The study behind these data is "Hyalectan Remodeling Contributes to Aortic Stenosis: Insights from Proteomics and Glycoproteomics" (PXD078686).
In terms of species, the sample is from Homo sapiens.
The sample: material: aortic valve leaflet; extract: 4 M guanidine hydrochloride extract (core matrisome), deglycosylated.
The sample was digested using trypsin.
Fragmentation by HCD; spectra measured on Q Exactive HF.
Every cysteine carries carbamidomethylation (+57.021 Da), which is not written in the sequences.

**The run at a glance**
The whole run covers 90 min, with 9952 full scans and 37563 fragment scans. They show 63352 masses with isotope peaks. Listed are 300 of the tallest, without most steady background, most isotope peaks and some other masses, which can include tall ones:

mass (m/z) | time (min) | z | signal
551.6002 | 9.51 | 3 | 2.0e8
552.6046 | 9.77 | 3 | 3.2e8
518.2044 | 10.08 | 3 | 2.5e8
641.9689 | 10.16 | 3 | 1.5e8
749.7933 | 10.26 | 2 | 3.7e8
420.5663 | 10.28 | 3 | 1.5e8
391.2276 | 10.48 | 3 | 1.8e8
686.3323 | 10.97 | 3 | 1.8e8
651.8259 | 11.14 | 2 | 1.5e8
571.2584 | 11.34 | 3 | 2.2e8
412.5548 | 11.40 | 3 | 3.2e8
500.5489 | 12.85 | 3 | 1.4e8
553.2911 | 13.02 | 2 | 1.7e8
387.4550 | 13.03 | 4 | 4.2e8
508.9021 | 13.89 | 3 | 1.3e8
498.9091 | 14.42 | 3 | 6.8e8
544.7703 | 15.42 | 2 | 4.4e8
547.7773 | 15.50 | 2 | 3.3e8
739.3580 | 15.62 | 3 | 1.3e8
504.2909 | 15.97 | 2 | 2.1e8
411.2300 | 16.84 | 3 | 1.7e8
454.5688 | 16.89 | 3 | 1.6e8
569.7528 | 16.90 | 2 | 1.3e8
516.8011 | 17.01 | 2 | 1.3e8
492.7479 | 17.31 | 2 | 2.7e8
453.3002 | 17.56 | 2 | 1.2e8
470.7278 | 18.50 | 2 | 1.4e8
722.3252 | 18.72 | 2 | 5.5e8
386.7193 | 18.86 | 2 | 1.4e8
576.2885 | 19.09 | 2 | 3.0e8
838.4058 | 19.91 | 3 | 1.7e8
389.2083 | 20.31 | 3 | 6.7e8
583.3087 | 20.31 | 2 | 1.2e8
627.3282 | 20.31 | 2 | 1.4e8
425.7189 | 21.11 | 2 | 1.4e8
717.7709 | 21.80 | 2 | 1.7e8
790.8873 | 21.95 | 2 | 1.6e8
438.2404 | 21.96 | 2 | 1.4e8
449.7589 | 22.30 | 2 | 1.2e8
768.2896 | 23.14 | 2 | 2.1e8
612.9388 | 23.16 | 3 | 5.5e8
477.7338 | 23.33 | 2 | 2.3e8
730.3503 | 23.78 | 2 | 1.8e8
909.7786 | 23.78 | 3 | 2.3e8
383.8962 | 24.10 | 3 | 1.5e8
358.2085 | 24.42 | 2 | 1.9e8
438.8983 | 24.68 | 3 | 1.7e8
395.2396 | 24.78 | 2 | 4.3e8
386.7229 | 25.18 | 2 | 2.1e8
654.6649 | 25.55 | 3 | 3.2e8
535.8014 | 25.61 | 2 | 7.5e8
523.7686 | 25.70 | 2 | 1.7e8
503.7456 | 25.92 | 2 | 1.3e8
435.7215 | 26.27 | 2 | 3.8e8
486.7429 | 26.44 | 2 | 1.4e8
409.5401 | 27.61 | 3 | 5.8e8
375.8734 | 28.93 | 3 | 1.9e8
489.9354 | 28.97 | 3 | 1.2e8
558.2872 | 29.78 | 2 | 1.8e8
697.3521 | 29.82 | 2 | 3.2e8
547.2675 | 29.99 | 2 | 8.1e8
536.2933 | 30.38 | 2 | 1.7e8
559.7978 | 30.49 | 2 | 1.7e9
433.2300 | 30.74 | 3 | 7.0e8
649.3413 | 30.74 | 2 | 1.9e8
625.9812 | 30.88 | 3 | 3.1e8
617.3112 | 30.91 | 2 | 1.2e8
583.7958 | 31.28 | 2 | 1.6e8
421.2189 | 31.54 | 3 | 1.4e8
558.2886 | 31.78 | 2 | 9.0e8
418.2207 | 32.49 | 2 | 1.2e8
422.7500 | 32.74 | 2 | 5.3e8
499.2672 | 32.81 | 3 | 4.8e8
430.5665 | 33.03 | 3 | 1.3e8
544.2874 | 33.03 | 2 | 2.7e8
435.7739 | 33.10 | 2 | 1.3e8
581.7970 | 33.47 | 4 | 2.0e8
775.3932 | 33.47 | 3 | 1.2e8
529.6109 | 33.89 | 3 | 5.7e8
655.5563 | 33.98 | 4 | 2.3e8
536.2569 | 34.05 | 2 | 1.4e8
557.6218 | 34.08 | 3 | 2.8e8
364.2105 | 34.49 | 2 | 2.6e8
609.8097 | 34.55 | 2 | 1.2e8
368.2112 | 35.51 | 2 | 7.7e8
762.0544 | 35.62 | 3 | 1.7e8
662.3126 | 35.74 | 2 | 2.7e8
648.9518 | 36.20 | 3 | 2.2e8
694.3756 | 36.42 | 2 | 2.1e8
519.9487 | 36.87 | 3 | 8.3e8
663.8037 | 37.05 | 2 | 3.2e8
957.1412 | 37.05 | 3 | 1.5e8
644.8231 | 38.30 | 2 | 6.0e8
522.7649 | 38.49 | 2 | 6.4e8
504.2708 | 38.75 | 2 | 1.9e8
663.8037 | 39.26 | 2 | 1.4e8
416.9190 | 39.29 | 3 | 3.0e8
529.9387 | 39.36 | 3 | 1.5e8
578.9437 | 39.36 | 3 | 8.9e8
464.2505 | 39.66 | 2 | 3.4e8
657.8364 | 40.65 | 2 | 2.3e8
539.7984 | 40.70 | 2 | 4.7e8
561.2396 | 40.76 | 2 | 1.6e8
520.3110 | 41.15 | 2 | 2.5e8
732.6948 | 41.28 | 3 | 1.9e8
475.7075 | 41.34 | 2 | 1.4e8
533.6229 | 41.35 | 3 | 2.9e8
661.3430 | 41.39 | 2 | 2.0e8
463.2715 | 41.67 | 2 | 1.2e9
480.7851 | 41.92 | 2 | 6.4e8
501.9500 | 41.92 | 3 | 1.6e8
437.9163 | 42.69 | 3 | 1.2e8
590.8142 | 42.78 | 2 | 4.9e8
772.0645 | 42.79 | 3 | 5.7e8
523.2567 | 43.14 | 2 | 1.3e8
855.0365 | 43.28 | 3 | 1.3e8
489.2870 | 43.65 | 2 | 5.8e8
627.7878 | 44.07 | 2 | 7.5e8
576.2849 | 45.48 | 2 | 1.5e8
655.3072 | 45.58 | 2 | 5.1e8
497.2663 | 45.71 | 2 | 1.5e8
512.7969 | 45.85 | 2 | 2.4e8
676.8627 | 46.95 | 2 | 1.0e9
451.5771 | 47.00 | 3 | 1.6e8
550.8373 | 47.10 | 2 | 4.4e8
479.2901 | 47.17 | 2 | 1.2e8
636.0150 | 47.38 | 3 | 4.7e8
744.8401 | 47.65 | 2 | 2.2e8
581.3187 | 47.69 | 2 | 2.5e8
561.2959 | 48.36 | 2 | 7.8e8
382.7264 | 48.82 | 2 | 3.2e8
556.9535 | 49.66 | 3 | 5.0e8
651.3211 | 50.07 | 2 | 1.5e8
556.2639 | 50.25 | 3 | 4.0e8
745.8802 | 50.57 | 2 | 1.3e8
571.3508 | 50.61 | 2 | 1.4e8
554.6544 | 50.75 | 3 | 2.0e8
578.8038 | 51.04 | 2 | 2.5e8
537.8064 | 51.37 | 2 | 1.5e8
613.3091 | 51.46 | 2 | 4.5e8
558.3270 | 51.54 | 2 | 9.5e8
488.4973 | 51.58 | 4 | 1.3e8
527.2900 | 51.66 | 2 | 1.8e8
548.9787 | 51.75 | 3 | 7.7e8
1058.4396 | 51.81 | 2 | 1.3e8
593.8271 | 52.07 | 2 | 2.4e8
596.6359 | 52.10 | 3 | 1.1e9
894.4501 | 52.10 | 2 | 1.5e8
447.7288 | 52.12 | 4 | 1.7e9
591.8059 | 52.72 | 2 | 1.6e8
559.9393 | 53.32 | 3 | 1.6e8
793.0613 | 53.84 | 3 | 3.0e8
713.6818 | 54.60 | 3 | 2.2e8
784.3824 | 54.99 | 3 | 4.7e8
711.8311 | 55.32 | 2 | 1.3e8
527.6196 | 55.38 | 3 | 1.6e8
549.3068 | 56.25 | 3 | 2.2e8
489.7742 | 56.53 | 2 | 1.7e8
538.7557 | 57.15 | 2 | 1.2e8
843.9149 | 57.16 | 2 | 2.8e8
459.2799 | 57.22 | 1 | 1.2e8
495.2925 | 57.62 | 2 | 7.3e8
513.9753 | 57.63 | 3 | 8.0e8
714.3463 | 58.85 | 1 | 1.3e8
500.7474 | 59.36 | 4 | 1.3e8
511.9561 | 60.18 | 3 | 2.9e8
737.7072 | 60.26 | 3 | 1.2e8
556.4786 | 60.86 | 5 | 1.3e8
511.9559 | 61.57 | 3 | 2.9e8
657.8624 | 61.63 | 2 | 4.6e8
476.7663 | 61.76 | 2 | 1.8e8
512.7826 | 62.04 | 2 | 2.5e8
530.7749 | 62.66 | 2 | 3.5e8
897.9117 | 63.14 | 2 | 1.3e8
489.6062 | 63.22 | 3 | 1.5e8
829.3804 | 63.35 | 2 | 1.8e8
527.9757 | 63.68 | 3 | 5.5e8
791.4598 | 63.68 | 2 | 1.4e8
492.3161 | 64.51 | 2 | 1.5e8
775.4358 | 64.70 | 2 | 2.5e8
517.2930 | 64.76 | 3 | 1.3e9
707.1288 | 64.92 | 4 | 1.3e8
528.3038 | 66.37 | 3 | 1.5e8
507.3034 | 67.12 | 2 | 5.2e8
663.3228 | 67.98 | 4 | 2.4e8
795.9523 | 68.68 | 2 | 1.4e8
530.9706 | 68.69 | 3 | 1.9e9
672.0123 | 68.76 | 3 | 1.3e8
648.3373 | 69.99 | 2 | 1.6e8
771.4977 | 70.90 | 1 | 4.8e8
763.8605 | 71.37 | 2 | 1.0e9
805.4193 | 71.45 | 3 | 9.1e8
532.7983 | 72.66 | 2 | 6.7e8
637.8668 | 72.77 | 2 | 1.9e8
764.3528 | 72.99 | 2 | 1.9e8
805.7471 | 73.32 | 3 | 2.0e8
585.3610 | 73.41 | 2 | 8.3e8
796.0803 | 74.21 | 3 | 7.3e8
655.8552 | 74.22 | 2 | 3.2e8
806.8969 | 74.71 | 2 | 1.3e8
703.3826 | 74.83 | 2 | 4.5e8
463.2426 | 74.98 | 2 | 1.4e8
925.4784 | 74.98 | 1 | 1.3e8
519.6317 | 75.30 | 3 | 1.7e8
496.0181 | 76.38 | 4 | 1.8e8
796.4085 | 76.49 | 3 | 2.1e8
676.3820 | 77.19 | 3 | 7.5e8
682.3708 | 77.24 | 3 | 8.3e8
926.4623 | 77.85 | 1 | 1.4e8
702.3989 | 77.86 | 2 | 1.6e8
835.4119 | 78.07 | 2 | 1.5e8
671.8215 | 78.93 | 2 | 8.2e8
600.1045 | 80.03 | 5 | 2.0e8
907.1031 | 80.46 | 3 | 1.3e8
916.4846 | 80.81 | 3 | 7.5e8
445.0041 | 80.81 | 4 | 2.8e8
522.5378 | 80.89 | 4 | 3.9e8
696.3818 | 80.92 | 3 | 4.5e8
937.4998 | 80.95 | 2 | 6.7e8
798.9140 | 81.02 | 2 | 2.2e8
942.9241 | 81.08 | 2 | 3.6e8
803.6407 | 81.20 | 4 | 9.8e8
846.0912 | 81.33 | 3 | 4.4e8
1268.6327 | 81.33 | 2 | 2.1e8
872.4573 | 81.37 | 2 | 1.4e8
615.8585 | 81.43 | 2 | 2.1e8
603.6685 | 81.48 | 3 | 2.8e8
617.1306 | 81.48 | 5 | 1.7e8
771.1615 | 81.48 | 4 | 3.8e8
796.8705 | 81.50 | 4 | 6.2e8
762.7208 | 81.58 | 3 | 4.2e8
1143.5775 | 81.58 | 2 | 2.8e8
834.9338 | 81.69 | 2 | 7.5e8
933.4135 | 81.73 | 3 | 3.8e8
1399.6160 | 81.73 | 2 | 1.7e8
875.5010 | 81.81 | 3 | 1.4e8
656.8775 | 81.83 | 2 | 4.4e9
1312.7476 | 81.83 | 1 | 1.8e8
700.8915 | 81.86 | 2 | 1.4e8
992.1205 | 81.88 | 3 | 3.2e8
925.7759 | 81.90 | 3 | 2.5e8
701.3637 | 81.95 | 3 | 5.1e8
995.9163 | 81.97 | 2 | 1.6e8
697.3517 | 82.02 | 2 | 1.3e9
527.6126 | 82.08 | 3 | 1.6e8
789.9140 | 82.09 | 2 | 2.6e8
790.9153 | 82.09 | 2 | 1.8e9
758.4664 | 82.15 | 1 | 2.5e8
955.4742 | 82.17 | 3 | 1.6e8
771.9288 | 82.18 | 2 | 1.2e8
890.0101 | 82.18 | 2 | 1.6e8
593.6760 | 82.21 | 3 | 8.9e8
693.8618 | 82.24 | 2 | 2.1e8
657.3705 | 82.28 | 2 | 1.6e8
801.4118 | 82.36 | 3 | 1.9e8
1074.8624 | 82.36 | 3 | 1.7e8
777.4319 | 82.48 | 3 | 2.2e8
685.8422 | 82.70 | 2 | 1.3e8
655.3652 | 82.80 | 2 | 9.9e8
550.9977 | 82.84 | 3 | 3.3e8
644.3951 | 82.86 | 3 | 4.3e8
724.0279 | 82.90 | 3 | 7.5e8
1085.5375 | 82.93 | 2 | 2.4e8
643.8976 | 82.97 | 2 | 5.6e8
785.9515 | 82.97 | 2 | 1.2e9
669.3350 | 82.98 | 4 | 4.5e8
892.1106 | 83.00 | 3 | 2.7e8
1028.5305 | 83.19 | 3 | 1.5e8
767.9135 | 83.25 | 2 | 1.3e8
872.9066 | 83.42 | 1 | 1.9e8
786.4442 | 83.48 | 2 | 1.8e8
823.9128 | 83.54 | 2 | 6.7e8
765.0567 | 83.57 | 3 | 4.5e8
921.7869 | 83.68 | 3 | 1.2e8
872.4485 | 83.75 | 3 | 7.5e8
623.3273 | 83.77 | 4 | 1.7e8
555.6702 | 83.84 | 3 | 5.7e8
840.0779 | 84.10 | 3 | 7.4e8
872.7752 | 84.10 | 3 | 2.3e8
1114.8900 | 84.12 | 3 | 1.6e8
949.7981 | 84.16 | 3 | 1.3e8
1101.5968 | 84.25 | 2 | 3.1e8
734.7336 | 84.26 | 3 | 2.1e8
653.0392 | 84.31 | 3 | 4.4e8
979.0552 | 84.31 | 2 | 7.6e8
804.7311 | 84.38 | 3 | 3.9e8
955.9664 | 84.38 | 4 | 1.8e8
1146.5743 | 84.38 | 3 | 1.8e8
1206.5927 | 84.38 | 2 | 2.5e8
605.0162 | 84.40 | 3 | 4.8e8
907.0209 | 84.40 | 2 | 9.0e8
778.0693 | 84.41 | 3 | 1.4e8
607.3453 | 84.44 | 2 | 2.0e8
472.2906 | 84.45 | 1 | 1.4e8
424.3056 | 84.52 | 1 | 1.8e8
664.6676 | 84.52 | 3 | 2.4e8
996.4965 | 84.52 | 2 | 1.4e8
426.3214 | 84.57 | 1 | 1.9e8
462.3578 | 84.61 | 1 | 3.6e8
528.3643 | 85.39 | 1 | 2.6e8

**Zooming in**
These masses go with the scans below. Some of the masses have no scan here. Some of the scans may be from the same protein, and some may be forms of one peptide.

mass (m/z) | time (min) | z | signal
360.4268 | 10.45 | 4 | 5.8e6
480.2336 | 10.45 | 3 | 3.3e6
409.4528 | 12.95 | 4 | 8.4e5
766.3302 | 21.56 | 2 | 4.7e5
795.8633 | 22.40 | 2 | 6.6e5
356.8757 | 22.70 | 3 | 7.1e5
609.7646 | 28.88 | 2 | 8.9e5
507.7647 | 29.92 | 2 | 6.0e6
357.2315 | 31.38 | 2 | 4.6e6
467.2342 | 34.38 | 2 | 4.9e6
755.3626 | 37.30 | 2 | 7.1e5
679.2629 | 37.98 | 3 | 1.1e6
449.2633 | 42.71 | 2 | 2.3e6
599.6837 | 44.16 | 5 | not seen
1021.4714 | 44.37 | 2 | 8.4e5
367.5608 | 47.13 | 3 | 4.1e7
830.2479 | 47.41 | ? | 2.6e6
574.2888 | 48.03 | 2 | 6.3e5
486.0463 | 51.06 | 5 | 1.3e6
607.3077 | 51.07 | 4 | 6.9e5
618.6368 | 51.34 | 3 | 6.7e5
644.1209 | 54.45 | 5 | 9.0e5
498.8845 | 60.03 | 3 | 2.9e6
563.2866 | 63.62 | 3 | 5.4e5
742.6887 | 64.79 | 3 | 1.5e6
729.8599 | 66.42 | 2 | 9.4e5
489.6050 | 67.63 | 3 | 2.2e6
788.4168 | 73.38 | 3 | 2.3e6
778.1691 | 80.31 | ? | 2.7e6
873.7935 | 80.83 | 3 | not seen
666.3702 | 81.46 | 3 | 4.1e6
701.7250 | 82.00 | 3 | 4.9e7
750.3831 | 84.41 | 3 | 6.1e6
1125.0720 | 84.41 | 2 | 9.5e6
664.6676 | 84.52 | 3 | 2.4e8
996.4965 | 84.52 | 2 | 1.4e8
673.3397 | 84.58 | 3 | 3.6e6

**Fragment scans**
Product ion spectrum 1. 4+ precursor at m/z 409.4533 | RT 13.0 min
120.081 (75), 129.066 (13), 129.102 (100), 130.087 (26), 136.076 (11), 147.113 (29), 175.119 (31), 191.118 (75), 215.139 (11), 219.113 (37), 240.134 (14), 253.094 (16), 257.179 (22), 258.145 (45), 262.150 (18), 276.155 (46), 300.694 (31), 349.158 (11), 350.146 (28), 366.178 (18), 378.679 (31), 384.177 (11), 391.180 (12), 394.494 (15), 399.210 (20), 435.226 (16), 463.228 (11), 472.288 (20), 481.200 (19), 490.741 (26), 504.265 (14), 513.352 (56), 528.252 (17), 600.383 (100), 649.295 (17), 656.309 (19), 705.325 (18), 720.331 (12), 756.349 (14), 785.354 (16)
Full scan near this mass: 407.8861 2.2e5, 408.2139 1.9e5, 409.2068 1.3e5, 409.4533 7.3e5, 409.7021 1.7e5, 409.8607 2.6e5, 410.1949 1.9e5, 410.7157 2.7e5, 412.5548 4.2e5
Putative peptide: QTHLEGALEQEHSR [probable]
Marked peaks:
175.119 y1
262.150 y2
399.210 y3
528.252 y4
656.309 y5
785.354 y6
384.177 y6-18^2
349.158 b3-18
350.146 b3-17
463.228 b4-17
649.295 b6-17
720.331 b7-17

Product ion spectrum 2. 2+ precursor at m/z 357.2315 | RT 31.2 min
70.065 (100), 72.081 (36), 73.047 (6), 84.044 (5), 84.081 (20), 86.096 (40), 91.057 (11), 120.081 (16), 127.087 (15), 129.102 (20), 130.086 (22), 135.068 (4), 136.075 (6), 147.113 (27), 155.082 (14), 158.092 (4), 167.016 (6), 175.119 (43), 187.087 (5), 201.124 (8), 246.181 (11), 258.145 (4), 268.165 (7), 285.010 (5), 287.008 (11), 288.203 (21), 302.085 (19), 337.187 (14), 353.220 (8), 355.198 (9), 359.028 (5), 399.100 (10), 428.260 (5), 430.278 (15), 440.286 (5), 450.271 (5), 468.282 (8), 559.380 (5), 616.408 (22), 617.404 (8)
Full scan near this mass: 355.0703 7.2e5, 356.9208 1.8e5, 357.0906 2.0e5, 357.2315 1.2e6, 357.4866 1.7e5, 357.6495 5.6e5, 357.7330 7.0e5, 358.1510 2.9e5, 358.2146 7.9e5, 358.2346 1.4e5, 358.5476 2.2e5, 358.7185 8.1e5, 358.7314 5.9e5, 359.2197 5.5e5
Putative peptide: PGLSLVK [probable]; TVAVPVK [outside chance]
Marked peaks for the leading candidate:
147.113 y1
246.181 y2
559.380 y5
616.408 y6
155.082 b2
268.165 b3
355.198 b4
468.282 b5
129.102 y1-18
130.086 y1-17
337.187 b4-18
450.271 b5-18
127.087 a2
440.286 a5
201.124 LS internal
258.145 GLS internal
70.065 Imm-P
72.081 Imm-V
84.081 Imm-K-17
86.096 Imm-L/I

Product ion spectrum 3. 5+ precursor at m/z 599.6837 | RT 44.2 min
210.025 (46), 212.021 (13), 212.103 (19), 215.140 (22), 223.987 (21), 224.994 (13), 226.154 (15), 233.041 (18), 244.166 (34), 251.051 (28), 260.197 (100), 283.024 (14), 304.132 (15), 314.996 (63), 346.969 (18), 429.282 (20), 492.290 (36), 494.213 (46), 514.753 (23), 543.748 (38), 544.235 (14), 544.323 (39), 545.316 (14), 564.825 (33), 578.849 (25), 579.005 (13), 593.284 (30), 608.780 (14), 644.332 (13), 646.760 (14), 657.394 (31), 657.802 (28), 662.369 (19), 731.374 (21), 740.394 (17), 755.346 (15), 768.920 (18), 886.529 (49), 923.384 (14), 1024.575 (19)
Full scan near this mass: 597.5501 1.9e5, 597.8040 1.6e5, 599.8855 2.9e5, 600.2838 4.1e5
Putative peptide: KEEYGHNEVVEYDCNPNFIIN(+0.98)GPKK [probable]
Marked peaks:
429.282 y4
657.394 y6
564.825 y10^2
494.213 b8^2
543.748 b9^2
593.284 b10^2
657.802 b11^2

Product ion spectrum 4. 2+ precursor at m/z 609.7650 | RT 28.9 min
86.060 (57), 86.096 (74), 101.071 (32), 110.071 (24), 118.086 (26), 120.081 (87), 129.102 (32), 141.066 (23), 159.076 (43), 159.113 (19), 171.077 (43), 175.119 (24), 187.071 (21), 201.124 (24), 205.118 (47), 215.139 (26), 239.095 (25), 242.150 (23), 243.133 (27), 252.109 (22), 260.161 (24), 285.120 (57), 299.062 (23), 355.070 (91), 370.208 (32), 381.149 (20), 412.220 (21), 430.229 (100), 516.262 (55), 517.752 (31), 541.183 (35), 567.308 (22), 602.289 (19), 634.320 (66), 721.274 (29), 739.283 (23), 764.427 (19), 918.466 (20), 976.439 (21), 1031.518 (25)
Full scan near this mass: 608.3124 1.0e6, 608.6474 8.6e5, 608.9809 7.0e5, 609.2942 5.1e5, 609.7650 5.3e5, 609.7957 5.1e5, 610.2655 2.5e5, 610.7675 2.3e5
Putative peptide: NHECPTFQSV [secure]
Marked peaks:
118.086 y1
205.118 y2
252.109 b2
381.149 b3
541.183 b4
739.283 b6
721.274 b6-18
101.071 Imm-Q
110.071 Imm-H
120.081 Imm-F

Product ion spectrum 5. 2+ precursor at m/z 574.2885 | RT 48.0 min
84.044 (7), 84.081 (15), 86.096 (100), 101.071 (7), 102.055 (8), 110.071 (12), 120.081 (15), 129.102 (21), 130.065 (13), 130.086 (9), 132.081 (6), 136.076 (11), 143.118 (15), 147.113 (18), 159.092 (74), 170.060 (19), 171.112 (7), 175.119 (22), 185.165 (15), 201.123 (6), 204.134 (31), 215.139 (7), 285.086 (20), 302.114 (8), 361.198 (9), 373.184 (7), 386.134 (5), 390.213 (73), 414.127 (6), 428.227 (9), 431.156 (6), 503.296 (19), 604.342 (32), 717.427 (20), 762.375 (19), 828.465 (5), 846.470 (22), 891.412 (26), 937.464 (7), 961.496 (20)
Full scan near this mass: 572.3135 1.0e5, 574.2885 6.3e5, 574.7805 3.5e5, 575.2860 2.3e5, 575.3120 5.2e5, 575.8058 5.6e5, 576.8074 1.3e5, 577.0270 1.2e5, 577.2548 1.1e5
Putative peptide: WDQ(+0.98)LTLSQR [secure]
Marked peaks:
175.119 y1
390.213 y3
503.296 y4
604.342 y5
717.427 y6
846.470 y7
961.496 y8
302.114 b2
431.156 b3
373.184 y3-17
828.465 y7-18
414.127 b3-17
201.123 LS internal
215.139 LT internal
84.044 Imm-Q-17
86.096 Imm-L/I
101.071 Imm-Q
159.092 Imm-W

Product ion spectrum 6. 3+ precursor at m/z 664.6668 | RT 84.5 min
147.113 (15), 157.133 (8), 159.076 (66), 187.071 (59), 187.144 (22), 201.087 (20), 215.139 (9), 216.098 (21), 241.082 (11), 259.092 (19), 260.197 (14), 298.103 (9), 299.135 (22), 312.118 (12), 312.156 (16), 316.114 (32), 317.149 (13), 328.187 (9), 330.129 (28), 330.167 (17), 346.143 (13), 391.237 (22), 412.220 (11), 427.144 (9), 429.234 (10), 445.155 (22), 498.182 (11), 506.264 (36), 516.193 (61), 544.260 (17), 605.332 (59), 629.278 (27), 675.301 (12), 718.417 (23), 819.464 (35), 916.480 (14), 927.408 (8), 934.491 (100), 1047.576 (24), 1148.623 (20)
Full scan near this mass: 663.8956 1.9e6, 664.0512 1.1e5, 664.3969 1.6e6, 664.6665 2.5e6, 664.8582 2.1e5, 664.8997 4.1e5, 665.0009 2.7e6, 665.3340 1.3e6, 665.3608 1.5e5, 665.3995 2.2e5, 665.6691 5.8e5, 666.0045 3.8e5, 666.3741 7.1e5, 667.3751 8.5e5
Putative peptide: DAEEAISQTIDTIVDMIK [secure]
Marked peaks:
147.113 y1
260.197 y2
391.237 y3
506.264 y4
605.332 y5
718.417 y6
819.464 y7
934.491 y8
1047.576 y9
1148.623 y10
187.071 b2
316.114 b3
445.155 b4
516.193 b5
629.278 b6
916.480 y8-18
298.103 b3-18
427.144 b4-18
498.182 b5-18
927.408 b9-18
159.076 a2
187.144 TI-28 internal
201.087 AE internal
215.139 TI internal
216.098 SQ internal
241.082 EE-18 internal
259.092 EE internal
312.118 AEE-18 internal
312.156 TID-18 internal
328.187 IVD internal
330.129 AEE internal
330.167 TID internal
346.143 VDM internal
429.234 DTIV internal

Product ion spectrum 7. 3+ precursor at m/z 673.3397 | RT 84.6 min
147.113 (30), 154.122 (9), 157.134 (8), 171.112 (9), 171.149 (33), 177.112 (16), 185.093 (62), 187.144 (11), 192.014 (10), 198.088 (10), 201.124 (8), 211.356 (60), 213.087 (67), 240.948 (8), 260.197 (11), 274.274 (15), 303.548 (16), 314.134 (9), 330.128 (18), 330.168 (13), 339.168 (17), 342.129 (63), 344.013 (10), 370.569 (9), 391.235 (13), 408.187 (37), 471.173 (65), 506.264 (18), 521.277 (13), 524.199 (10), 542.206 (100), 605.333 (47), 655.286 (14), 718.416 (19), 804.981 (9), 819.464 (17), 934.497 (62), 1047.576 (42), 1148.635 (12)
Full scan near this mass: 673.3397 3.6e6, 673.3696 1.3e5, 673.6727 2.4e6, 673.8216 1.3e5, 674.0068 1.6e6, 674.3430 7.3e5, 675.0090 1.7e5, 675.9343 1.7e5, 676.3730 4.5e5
Compared with scan 6, this peptide measures about 26.02 Da heavier. Shared peaks include that scan's y2, y3, y4, y5, y6, y7, y8 and y9. Shifted by that mass: scan 6's b2 to 213.087, b3 to 342.129, b4 to 471.173, b5 to 542.206.
Putative peptide: (+26.02)-DAEEAISQTIDTIVDMIK [probable]
Marked peaks:
147.113 y1
260.197 y2
391.235 y3
506.264 y4
605.333 y5
718.416 y6
819.464 y7
934.497 y8
1047.576 y9
213.087 b2
342.129 b3
471.173 b4
542.206 b5
524.199 b5-18
185.093 a2
314.134 a3
201.124 IS internal
330.128 AEE internal
330.168 TID internal

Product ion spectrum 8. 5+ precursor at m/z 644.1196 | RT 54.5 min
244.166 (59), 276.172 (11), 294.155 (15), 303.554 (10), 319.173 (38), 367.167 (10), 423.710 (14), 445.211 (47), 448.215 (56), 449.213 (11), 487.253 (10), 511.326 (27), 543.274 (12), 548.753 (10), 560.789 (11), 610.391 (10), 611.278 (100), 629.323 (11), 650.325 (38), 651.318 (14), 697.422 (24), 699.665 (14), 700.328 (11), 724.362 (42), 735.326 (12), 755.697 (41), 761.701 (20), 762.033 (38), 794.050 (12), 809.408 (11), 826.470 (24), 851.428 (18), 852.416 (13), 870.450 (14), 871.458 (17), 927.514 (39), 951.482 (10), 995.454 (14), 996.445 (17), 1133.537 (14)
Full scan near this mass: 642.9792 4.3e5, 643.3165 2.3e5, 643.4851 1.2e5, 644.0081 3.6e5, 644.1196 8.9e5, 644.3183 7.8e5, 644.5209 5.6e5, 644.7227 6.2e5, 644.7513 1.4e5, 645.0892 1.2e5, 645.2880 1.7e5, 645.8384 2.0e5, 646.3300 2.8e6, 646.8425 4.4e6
Putative peptide: FKDSIQTLGHVDSSGQVHCVSPLLYESGR [probable]
Marked peaks:
319.173 y3
448.215 y4
611.278 y5
724.362 y6
851.428 y15^2
762.033 y21^3
276.172 b2
699.665 b19^3
761.701 b21^3
794.050 b22^3
487.253 b9-17^2
1133.537 b21-17^2
294.155 GHV internal

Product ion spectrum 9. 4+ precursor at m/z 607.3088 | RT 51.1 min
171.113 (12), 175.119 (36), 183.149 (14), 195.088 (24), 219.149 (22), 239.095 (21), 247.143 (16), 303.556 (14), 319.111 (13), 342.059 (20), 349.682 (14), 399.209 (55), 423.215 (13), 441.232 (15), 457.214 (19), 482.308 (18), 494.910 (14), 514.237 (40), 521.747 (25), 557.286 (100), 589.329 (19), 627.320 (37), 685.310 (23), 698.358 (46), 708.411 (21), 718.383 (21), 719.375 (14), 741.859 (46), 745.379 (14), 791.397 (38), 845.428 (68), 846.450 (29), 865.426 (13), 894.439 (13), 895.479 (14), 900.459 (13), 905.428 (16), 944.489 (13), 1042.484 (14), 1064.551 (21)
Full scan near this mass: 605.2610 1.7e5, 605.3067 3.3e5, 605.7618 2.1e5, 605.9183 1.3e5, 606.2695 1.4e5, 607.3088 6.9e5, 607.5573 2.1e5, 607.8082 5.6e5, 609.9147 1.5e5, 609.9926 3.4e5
Putative peptide: HGKPECPVHPTELVFALDHSR [secure]
Marked peaks:
175.119 y1
399.209 y3
514.237 y4
627.320 y5
698.358 y6
349.682 y6^2
845.428 y7
423.215 y7^2
944.489 y8
195.088 b2
905.428 b8
1042.484 b9
521.747 b9^2
685.310 b12^2
457.214 b12^3
741.859 b13^2
494.910 b13^3
791.397 b14^2
900.459 b16^2
219.149 VF-28 internal
247.143 VF internal
441.232 PTEL internal

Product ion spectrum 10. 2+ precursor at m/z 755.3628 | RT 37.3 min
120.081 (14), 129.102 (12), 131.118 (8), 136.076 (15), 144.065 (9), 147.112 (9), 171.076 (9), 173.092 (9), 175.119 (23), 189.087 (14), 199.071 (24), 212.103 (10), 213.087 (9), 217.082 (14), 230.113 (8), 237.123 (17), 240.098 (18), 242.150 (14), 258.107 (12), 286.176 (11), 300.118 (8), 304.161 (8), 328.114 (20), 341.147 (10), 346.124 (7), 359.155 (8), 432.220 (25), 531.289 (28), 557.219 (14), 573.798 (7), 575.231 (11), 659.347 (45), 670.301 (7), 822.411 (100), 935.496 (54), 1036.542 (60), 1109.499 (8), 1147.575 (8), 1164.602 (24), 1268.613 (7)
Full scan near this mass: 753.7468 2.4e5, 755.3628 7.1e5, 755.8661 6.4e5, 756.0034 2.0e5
Putative peptide: DTEQTLYQVQER [secure]
Marked peaks:
175.119 y1
304.161 y2
432.220 y3
531.289 y4
659.347 y5
822.411 y6
935.496 y7
1036.542 y8
1164.602 y9
217.082 b2
346.124 b3
575.231 b5
1147.575 y9-17
573.798 y9-18^2
199.071 b2-18
328.114 b3-18
557.219 b5-18
670.301 b6-18
189.087 a2
212.103 QT-18 internal
230.113 QT internal
240.098 EQ-18 internal
258.107 EQ internal
341.147 TEQ-18 internal
359.155 TEQ internal
136.076 Imm-Y

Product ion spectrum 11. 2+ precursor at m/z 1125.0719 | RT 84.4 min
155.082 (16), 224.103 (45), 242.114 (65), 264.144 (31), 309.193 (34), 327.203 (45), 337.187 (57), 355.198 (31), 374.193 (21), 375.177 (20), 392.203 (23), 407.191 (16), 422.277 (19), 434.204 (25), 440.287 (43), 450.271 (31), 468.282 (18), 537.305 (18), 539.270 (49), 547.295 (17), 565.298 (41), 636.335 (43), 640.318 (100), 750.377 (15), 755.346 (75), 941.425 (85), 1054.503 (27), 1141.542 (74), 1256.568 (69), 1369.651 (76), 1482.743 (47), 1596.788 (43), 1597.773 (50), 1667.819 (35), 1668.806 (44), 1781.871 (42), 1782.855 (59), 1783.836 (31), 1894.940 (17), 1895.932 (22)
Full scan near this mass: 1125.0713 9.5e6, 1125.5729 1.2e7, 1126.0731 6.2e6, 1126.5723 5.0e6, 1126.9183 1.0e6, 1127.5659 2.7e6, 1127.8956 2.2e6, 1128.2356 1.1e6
Putative peptide: GPSLLNANLLDSLWDTFQN(+0.98)K via the M+2 peak [outside chance]; GPSLLNAN(+0.98)LLDSLWDTFQNK via the M+2 peak [outside chance]; GPSLLNANLLDSLWDTFQ(+0.98)NK via the M+2 peak [outside chance]
Marked peaks for the leading candidate:
155.082 b2
242.114 b3
355.198 b4
468.282 b5
224.103 b3-18
337.187 b4-18
450.271 b5-18
565.298 b6-17
636.335 b7-17
750.377 b8-17
327.203 a4
440.287 a5

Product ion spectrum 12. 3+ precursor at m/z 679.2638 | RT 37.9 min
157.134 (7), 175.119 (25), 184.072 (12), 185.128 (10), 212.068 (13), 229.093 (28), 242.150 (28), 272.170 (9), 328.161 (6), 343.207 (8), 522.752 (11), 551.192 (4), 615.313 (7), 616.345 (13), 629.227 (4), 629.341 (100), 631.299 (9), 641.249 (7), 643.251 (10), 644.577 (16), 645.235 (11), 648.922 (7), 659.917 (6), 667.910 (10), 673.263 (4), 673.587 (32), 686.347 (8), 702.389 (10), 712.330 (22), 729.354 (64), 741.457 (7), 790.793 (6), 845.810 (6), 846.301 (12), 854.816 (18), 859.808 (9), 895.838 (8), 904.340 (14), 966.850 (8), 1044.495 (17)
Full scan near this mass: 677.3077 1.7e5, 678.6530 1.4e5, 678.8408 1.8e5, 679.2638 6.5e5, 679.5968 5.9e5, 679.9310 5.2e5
Putative peptide: NNVEQVCCSFECQPAR, carrying a calcium ion in place of two protons (+37.947 Da) at an undetermined site [uncertain]
Marked peaks:
175.119 y1
343.207 y3
631.299 y5
854.816 y13^2
904.340 y14^2
641.249 y15^3
229.093 b2
328.161 b3
845.810 y13-18^2
846.301 y13-17^2
895.838 y14-17^2
212.068 b2-17
673.263 precursor-18^3
673.587 precursor-17^3

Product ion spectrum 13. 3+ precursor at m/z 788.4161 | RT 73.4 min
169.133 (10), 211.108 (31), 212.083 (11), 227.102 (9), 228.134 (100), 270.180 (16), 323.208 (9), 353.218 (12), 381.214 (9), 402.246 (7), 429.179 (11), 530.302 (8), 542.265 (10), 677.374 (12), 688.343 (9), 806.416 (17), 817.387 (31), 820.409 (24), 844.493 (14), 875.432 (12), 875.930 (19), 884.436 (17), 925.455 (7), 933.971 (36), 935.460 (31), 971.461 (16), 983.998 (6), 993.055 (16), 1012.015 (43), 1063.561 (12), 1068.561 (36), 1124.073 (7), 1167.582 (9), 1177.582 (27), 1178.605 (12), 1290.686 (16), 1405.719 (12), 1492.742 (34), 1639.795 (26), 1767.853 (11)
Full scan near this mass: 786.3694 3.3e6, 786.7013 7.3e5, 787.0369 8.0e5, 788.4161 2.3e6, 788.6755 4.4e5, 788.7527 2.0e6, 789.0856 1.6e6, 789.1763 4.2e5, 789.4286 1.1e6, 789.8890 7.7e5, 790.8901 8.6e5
Putative peptide: VQIGVVQFSDINKEEFQLNR [secure]
Marked peaks:
402.246 y3
530.302 y4
677.374 y5
806.416 y6
935.460 y7
1063.561 y8
1177.582 y9
1290.686 y10
1405.719 y11
1492.742 y12
1639.795 y13
820.409 y13^2
1767.853 y14
884.436 y14^2
933.971 y15^2
1012.015 y17^2
1068.561 y18^2
228.134 b2
875.432 y14-18^2
875.930 y14-17^2
925.455 y15-17^2
1124.073 y19-17^2
211.108 b2-17
323.208 b3-18
381.214 b4-17
270.180 IGV internal

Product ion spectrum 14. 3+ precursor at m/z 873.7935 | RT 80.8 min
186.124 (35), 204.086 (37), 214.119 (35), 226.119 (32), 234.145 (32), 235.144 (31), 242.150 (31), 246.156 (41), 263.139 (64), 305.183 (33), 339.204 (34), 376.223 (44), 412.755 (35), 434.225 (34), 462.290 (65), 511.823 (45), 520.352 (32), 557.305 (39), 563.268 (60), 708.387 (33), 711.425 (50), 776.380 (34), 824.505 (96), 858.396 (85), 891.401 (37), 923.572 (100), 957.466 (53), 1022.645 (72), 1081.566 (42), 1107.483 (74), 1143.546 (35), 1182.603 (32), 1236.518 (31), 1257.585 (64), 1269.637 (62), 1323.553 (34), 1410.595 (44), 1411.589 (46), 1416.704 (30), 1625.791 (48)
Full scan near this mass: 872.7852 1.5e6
Putative peptide: KQFPPILVVLASSESEDNVEEASK via the M+3 peak [probable]
Marked peaks:
234.145 y2
305.183 y3
434.225 y4
563.268 y5
776.380 y7
891.401 y8
1107.483 y10
1236.518 y11
1323.553 y12
1410.595 y13
711.425 b6
824.505 b7
412.755 b7^2
923.572 b8
462.290 b8^2
1022.645 b9
511.823 b9^2
186.124 NV-28 internal
214.119 NV internal
520.352 PPILV internal
1411.589 y13 13C

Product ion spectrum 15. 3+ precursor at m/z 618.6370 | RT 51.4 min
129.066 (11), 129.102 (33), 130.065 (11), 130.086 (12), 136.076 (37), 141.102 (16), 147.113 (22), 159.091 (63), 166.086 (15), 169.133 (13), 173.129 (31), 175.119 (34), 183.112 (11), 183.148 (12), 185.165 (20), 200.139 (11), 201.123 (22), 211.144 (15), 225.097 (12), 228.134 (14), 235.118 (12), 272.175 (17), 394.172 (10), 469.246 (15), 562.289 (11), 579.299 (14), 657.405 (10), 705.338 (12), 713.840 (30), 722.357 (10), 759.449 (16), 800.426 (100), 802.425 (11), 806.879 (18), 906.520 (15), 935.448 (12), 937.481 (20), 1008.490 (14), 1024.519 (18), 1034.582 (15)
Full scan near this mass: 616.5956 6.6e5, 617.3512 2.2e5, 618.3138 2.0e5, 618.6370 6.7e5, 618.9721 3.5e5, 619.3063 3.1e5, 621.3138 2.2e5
Putative peptide: AGIWSEWSHPTAASTPR [secure]
Marked peaks:
175.119 y1
272.175 y2
800.426 y8
937.481 y9
469.246 y9^2
1024.519 y10
713.840 y13^2
806.879 y14^2
129.066 b2
225.097 SH internal
235.118 HP internal
159.091 Imm-W

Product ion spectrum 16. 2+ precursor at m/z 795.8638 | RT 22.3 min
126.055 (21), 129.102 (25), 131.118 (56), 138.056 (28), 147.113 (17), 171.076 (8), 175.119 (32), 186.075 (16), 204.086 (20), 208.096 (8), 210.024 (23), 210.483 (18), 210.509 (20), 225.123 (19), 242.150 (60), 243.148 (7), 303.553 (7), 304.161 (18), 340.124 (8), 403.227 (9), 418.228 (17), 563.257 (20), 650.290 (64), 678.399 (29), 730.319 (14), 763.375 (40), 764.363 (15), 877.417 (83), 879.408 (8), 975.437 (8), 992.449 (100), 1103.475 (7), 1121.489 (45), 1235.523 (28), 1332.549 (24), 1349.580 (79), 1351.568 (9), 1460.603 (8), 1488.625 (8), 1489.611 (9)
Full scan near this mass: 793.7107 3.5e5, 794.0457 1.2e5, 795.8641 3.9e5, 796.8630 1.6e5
Putative peptide: LQNNEN(+0.98)NISCVER [probable]
Marked peaks:
175.119 y1
304.161 y2
403.227 y3
563.257 y4
650.290 y5
763.375 y6
877.417 y7
992.449 y8
1121.489 y9
1235.523 y10
1349.580 y11
242.150 b2
1103.475 y9-18
1332.549 y11-17
1460.603 y12-17
730.319 y12-18^2
225.123 b2-17

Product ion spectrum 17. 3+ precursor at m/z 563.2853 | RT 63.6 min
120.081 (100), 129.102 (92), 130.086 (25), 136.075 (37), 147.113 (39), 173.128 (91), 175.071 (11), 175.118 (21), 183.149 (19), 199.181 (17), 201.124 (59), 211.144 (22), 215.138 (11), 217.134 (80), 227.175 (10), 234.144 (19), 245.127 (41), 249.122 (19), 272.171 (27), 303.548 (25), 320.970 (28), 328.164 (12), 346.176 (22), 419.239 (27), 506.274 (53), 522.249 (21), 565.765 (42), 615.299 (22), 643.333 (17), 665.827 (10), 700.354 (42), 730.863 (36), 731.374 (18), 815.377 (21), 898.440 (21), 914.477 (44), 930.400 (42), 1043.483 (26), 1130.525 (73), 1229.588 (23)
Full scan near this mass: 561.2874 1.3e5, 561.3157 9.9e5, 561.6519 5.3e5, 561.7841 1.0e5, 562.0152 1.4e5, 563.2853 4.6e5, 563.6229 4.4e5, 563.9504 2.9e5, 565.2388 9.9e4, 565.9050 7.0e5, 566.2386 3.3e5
Putative peptide: IPFTVSLDN(+0.98)GHSFPR [secure]
Marked peaks:
175.118 y1
272.171 y2
419.239 y3
506.274 y4
643.333 y5
700.354 y6
815.377 y7
930.400 y8
1043.483 y9
522.249 y9^2
1130.525 y10
565.765 y10^2
1229.588 y11
615.299 y11^2
665.827 y12^2
211.144 b2
245.127 y4-17^2
183.149 a2
173.128 TV-28 internal
201.124 TV internal
249.122 FT internal
328.164 PFT-18 internal
346.176 PFT internal
120.081 Imm-F

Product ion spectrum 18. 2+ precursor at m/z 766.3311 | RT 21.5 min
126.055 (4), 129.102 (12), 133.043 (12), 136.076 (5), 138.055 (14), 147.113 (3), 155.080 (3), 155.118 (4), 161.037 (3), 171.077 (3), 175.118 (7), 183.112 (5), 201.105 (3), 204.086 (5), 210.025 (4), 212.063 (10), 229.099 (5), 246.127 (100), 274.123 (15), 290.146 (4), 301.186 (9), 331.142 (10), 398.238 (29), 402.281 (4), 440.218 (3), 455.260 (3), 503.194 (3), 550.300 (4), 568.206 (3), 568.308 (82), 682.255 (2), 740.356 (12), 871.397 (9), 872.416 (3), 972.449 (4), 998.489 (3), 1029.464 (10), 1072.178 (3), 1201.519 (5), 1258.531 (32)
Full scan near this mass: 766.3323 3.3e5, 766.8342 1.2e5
Putative peptide: CIGGDGTMGDP(+15.99)GPPGK [secure]
Marked peaks:
147.113 y1
301.186 y3
398.238 y4
455.260 y5
568.308 y6
740.356 y8
871.397 y9
972.449 y10
1029.464 y11
1201.519 y13
1258.531 y14
274.123 b2
331.142 b3
503.194 b5
129.102 y1-18
133.043 a1
246.127 a2
155.080 GP internal
171.077 P(+15.99)G internal

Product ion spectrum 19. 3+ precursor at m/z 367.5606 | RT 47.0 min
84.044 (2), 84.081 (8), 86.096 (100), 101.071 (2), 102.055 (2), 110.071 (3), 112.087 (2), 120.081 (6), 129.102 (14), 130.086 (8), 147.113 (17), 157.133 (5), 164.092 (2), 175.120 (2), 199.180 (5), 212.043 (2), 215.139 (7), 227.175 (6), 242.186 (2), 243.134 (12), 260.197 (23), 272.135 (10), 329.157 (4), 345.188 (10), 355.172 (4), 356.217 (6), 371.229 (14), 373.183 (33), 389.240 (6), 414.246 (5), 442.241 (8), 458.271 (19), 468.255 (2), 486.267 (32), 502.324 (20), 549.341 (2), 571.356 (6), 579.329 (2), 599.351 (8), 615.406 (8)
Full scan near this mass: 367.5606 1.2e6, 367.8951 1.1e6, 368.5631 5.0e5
Putative peptide: LKNELLEIK via the M+1 peak [favoured]; LKN(+0.98)ELLEIK [outside chance]
Marked peaks for the leading candidate:
147.113 y1
260.197 y2
389.240 y3
502.324 y4
615.406 y5
242.186 b2
129.102 y1-18
130.086 y1-17
371.229 y3-18
199.180 LL-28 internal
215.139 EL-28 internal
227.175 LL internal
243.134 EL internal
356.217 ELL internal
84.044 Imm-E-18
84.081 Imm-K-17
86.096 Imm-L/I
102.055 Imm-E

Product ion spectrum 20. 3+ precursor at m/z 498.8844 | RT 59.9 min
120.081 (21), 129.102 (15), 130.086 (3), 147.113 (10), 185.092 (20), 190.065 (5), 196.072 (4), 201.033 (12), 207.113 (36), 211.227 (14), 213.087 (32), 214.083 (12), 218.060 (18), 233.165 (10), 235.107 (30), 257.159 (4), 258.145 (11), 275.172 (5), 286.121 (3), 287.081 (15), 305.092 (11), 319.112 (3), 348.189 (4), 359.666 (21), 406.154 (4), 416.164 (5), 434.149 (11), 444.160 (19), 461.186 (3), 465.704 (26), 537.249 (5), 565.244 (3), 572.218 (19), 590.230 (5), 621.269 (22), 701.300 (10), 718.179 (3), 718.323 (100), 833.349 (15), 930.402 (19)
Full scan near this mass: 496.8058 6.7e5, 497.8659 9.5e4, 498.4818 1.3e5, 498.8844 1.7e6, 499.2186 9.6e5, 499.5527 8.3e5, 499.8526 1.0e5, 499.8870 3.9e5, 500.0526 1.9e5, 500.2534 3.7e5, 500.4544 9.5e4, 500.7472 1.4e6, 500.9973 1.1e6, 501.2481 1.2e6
Putative peptide: not identified

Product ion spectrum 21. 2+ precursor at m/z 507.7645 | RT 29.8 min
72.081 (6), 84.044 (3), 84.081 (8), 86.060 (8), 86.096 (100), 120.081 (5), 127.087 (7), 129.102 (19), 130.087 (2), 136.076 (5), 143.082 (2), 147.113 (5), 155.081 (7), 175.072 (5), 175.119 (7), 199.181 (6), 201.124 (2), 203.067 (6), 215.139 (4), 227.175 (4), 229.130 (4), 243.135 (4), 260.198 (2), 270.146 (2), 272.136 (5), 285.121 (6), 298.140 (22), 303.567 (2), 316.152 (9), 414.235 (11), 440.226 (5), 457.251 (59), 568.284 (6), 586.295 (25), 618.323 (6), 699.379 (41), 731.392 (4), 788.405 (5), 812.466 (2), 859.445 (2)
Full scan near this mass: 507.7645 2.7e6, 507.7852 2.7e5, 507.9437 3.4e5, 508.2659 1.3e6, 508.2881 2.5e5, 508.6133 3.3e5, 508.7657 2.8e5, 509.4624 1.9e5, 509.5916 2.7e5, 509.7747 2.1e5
Putative peptide: DSILEPANR [secure]
Marked peaks:
175.119 y1
457.251 y4
229.130 y4^2
586.295 y5
699.379 y6
812.466 y7
203.067 b2
316.152 b3
272.136 y2-17
440.226 y4-17
568.284 y5-18
298.140 b3-18
175.072 a2
199.181 IL-28 internal
201.124 SI internal
215.139 LE-28 internal
227.175 IL internal
243.135 LE internal
84.044 Imm-E-18
86.096 Imm-L/I

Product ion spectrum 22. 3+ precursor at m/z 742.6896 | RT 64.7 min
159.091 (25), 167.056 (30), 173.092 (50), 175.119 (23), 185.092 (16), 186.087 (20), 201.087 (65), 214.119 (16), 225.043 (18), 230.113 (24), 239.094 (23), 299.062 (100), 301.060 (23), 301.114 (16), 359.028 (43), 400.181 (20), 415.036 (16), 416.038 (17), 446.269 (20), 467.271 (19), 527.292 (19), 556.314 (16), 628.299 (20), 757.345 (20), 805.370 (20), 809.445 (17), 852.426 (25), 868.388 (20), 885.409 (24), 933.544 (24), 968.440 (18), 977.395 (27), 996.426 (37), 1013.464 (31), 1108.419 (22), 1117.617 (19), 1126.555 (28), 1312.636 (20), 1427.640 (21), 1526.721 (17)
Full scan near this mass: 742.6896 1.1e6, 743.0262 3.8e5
Putative peptide: LDEVSRELCHTQ(+0.98)SSHASLR [outside chance]
Marked peaks:
175.119 y1
446.269 y4
1526.721 y13
885.409 y15^2

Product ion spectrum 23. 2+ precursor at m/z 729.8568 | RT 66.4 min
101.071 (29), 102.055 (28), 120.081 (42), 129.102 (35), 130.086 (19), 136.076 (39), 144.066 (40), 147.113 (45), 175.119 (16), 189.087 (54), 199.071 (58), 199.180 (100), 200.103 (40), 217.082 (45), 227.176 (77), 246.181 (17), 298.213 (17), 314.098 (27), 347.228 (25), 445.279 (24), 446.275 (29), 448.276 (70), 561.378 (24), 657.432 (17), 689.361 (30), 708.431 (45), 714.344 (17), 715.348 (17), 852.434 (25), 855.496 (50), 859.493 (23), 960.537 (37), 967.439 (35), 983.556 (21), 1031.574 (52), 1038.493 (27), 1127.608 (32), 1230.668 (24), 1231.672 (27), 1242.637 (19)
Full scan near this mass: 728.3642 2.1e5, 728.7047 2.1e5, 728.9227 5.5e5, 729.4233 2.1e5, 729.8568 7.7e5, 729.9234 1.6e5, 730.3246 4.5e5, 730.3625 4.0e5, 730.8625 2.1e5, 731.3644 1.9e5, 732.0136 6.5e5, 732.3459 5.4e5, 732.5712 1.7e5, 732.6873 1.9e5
Putative peptide: DTN(+0.98)GSQFFITTVK [secure]
Marked peaks:
147.113 y1
246.181 y2
347.228 y3
448.276 y4
708.431 y6
855.496 y7
983.556 y8
1127.608 y10
1242.637 y11
217.082 b2
129.102 y1-18
130.086 y1-17
199.071 b2-18
314.098 b3-18
189.087 a2
101.071 Imm-Q
120.081 Imm-F

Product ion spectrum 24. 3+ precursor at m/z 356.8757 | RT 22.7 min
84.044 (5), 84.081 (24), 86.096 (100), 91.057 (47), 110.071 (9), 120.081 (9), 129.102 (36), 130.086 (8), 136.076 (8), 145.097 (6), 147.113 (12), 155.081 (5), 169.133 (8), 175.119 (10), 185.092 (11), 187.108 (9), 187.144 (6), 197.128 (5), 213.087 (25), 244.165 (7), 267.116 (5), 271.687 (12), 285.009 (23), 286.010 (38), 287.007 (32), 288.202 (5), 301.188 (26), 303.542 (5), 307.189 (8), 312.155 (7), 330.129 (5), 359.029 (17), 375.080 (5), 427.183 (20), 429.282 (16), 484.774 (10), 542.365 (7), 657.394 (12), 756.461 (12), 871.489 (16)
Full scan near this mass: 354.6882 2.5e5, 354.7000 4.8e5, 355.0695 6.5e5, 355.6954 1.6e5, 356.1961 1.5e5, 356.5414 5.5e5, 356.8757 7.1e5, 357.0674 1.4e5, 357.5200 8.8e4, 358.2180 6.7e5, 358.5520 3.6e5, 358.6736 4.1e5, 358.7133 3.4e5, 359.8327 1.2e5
Putative peptide: VPDVDIKGPK via the M+1 peak [probable]
Marked peaks:
147.113 y1
244.165 y2
301.188 y3
429.282 y4
542.365 y5
271.687 y5^2
657.394 y6
756.461 y7
871.489 y8
484.774 y9^2
197.128 b2
312.155 b3
129.102 y1-18
130.086 y1-17
169.133 a2
155.081 GP internal
185.092 PD-28 internal
213.087 PD internal
330.129 DVD internal
427.183 PDVD internal
84.081 Imm-K-17
86.096 Imm-L/I

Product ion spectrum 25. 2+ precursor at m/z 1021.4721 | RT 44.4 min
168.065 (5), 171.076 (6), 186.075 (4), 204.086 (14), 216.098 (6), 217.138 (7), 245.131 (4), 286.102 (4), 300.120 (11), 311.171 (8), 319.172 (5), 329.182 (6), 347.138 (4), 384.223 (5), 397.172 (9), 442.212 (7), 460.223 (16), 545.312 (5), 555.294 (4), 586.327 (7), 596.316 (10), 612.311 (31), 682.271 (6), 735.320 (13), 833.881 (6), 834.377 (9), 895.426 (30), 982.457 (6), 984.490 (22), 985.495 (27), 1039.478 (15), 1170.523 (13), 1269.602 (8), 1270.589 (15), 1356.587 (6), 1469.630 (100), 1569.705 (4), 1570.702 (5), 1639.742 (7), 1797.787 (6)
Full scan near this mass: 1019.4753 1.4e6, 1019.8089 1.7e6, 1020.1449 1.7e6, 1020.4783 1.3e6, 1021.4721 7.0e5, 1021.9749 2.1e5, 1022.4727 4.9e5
Putative peptide: MISAGLP(+15.99)GEMGSPGEP(+15.99)GPP(+15.99)GR [uncertain]; MISAGLP(+15.99)GEMGSP(+15.99)GEP(+15.99)GPPGR [outside chance]; MISAGLP(+15.99)GEMGSP(+15.99)GEPGPP(+15.99)GR [outside chance]
Marked peaks for the leading candidate:
612.311 y6
895.426 y9
982.457 y10
1039.478 y11
1170.523 y12
1356.587 y14
1469.630 y15
735.320 y15^2
1639.742 y17
245.131 b2
460.223 b5
442.212 b5-18
555.294 b6-18
217.138 a2
171.076 P(+15.99)G internal
216.098 SAG internal
300.120 P(+15.99)GE internal
329.182 ISAG internal
397.172 PGEP(+15.99) internal

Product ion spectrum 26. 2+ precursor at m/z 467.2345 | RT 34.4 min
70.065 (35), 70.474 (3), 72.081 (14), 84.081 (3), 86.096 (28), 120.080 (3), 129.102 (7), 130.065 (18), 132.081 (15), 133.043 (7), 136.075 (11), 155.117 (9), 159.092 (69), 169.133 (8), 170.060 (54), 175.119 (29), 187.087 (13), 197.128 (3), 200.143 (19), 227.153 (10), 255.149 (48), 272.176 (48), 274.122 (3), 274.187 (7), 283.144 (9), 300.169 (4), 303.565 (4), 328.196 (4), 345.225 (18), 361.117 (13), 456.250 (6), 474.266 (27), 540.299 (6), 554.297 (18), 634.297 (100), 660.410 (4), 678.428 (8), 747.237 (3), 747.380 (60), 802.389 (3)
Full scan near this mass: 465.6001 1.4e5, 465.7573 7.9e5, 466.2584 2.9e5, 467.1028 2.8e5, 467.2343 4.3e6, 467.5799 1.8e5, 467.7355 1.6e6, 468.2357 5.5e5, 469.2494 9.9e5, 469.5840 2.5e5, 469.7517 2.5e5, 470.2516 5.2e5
Putative peptide: WLCEAVR [secure]
Marked peaks:
175.119 y1
274.187 y2
345.225 y3
474.266 y4
634.297 y5
747.380 y6
300.169 b2
328.196 y3-17
272.176 a2
274.122 LC internal
361.117 CEA internal
72.081 Imm-V
86.096 Imm-L/I
133.043 Imm-C(cam)
159.092 Imm-W

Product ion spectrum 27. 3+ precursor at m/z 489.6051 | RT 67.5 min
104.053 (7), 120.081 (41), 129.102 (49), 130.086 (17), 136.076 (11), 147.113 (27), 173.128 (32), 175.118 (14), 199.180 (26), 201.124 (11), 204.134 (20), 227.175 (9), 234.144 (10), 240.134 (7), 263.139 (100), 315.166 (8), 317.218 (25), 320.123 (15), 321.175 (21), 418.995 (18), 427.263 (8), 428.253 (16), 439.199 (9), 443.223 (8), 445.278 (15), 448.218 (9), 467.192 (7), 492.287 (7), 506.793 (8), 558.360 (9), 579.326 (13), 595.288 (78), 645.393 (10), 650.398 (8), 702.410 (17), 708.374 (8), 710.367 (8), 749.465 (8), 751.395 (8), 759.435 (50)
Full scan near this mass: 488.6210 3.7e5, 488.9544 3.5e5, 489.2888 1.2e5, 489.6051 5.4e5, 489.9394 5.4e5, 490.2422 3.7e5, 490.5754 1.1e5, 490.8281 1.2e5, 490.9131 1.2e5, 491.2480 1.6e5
Putative peptide: KN(+0.98)FGFIGGSLQIGK [probable]
Marked peaks:
147.113 y1
204.134 y2
317.218 y3
445.278 y4
558.360 y5
645.393 y6
702.410 y7
759.435 y8
448.218 b4
595.288 b5
708.374 b6
129.102 y1-18
130.086 y1-17
427.263 y4-18
428.253 y4-17
173.128 SL-28 internal
201.124 SL internal
315.166 IGGS internal
320.123 N(+0.98)FG internal
467.192 N(+0.98)FGF internal
120.081 Imm-F

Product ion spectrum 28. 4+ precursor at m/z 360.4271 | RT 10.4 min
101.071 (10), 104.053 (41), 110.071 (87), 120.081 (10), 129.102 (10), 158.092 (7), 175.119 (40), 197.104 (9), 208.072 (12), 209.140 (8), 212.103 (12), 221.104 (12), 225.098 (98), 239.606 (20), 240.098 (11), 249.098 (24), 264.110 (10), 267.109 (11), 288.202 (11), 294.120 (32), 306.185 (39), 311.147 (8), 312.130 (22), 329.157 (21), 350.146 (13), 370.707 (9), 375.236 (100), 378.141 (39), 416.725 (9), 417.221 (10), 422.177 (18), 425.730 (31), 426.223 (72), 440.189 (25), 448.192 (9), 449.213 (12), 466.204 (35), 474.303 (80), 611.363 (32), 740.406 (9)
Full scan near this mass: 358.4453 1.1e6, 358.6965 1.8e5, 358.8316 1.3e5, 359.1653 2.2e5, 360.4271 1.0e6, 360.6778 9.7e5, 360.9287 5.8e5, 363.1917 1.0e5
Putative peptide: SHSQMQEHVSLR [secure]
Marked peaks:
175.119 y1
288.202 y2
375.236 y3
474.303 y4
611.363 y5
306.185 y5^2
740.406 y6
370.707 y6^2
225.098 b2
312.130 b3
440.189 b4
350.146 b6^2
158.092 y1-17
425.730 y7-18^2
426.223 y7-17^2
294.120 b3-18
422.177 b4-18
197.104 a2
249.098 EH-18 internal
267.109 EH internal
101.071 Imm-Q
104.053 Imm-M
110.071 Imm-H

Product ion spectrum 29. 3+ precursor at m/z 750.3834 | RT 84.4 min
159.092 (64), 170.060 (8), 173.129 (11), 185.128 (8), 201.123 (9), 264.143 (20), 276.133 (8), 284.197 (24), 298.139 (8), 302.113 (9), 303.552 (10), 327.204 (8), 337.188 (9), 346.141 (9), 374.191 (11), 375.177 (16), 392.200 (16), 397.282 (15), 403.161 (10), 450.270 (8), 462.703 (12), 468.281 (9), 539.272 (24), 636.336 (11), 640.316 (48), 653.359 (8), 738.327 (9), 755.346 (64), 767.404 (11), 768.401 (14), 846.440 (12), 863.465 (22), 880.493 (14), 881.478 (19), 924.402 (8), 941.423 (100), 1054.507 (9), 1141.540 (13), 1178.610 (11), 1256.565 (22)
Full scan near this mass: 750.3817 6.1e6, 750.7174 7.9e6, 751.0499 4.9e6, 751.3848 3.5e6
Putative peptide: GPSLLNANLLDSLWDTFQN(+0.98)K via the M+2 peak [outside chance]; GPSLLNAN(+0.98)LLDSLWDTFQNK via the M+2 peak [outside chance]; GPSLLNANLLDSLWDTFQ(+0.98)NK via the M+2 peak [outside chance]
Marked peaks for the leading candidate:
468.281 b5
653.359 b7
767.404 b8
880.493 b9
337.188 b4-18
450.270 b5-18
636.336 b7-17
863.465 b9-17
1178.610 b12-17
403.161 WDT internal
159.092 Imm-W
768.401 b8 13C

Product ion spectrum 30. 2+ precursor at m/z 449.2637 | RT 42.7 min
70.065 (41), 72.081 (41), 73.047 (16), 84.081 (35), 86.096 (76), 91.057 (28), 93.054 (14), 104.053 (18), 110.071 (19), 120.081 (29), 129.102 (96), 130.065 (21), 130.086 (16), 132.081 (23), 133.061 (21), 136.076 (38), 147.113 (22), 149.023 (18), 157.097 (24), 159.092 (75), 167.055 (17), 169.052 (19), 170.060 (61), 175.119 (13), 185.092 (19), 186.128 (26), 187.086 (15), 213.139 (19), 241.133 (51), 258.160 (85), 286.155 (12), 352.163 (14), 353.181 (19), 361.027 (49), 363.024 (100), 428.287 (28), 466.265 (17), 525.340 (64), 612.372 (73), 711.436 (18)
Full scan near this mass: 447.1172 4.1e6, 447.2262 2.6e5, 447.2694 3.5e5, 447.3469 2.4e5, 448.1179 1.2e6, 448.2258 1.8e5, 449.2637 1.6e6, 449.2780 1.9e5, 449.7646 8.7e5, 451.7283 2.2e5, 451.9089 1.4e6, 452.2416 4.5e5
Putative peptide: WVSPPALK [secure]
Marked peaks:
147.113 y1
428.287 y4
525.340 y5
612.372 y6
711.436 y7
286.155 b2
129.102 y1-18
130.086 y1-17
258.160 a2
353.181 SPPA internal
70.065 Imm-P
72.081 Imm-V
84.081 Imm-K-17
86.096 Imm-L/I
159.092 Imm-W

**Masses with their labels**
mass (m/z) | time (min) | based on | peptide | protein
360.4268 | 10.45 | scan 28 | SHSQMQEHVSLR | COL6A1
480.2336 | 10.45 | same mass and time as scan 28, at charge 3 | SHSQMQEHVSLR | COL6A1
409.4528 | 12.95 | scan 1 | QTHLEGALEQEHSR | MMRN1
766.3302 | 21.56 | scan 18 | CIGGDGTMGDP(+15.99)GPPGK | COL6A6
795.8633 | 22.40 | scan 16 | LQNNEN(+0.98)NISCVER | CFHR1 (or a close relative)
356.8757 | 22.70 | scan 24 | VPDVDIKGPK via the M+1 peak | AHNAK
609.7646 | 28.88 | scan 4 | NHECPTFQSV | SFRP1
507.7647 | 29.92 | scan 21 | DSILEPANR | COL6A6
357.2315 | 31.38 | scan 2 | PGLSLVK | -
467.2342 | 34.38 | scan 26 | WLCEAVR | SFRP1
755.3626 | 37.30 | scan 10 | DTEQTLYQVQER | LAMB2
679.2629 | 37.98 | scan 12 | NNVEQVCCSFECQPAR with a calcium ion in place of two protons (+37.947 Da); the site is not settled (only a guess) | COL6A1, if the peptide is right
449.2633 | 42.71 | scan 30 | WVSPPALK | CRLF1
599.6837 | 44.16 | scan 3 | KEEYGHNEVVEYDCNPNFIIN(+0.98)GPKK | CFHR5
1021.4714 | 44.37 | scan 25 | MISAGLP(+15.99)GEMGSPGEP(+15.99)GPP(+15.99)GR (only a guess) | COL6A6, if the peptide is right
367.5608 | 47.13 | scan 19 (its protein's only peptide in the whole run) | LKNELLEIK via the M+1 peak (uncertain) | SYTL4 (rests on one peptide)
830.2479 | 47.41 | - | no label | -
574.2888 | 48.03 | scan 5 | WDQ(+0.98)LTLSQR | TIMP3
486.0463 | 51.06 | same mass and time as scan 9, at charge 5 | HGKPECPVHPTELVFALDHSR | COL6A6
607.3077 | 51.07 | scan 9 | HGKPECPVHPTELVFALDHSR | COL6A6
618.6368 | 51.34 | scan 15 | AGIWSEWSHPTAASTPR | CRLF1
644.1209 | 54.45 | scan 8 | FKDSIQTLGHVDSSGQVHCVSPLLYESGR | SUSD2
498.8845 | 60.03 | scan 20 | no label | -
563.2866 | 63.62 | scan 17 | IPFTVSLDN(+0.98)GHSFPR | SUSD2
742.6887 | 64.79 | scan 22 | LDEVSRELCHTQ(+0.98)SSHASLR (only a guess) | RRBP1, if the peptide is right
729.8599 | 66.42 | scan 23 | DTN(+0.98)GSQFFITTVK | PPIB
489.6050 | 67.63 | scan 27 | KN(+0.98)FGFIGGSLQIGK | COL6A6
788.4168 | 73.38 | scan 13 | VQIGVVQFSDINKEEFQLNR | COL6A6
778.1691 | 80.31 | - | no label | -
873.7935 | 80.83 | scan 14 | KQFPPILVVLASSESEDNVEEASK via the M+3 peak | COL6A6
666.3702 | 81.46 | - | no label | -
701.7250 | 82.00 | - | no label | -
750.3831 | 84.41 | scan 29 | GPSLLNANLLDSLWDTFQN(+0.98)K via the M+2 peak (only a guess) | COL6A6, if the peptide is right
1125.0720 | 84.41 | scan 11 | GPSLLNANLLDSLWDTFQN(+0.98)K via the M+2 peak (only a guess) | COL6A6, if the peptide is right
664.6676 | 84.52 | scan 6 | DAEEAISQTIDTIVDMIK | COL6A1
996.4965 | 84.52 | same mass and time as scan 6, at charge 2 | DAEEAISQTIDTIVDMIK | COL6A1
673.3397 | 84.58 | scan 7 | (+26.02)-DAEEAISQTIDTIVDMIK | COL6A1

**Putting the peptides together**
- Scans 4 and 26: 2 peptides of Secreted frizzled-related protein 1 (SFRP1, Q8N474). These scans cover residues 131-137 and 303-312 of its 314 residues.
- Scans 6, 7 and 28: 2 peptides of Collagen alpha-1(VI) chain (COL6A1, P12109). These scans cover residues 223-240 and 666-677 of its 1028 residues. Scan 12 may belong here too.
- Scans 8 and 17: 2 peptides of Sushi domain-containing protein 2 (SUSD2, Q9UGT4). These scans cover residues 97-140 of its 822 residues.
- Scans 9, 13, 14, 18, 21 and 27: 6 peptides of Collagen alpha-6(VI) chain (COL6A6, A6NMZ7). These scans cover residues 96-109, 129-152, 551-559, 659-678, 1390-1405 and 1746-1766 of its 2263 residues. Scans 11, 25 and 29 may belong here too.
- Scans 15 and 30: 2 peptides of Cytokine receptor-like factor 1 (CRLF1, O75462). These scans cover residues 257-264 and 324-340 of its 422 residues.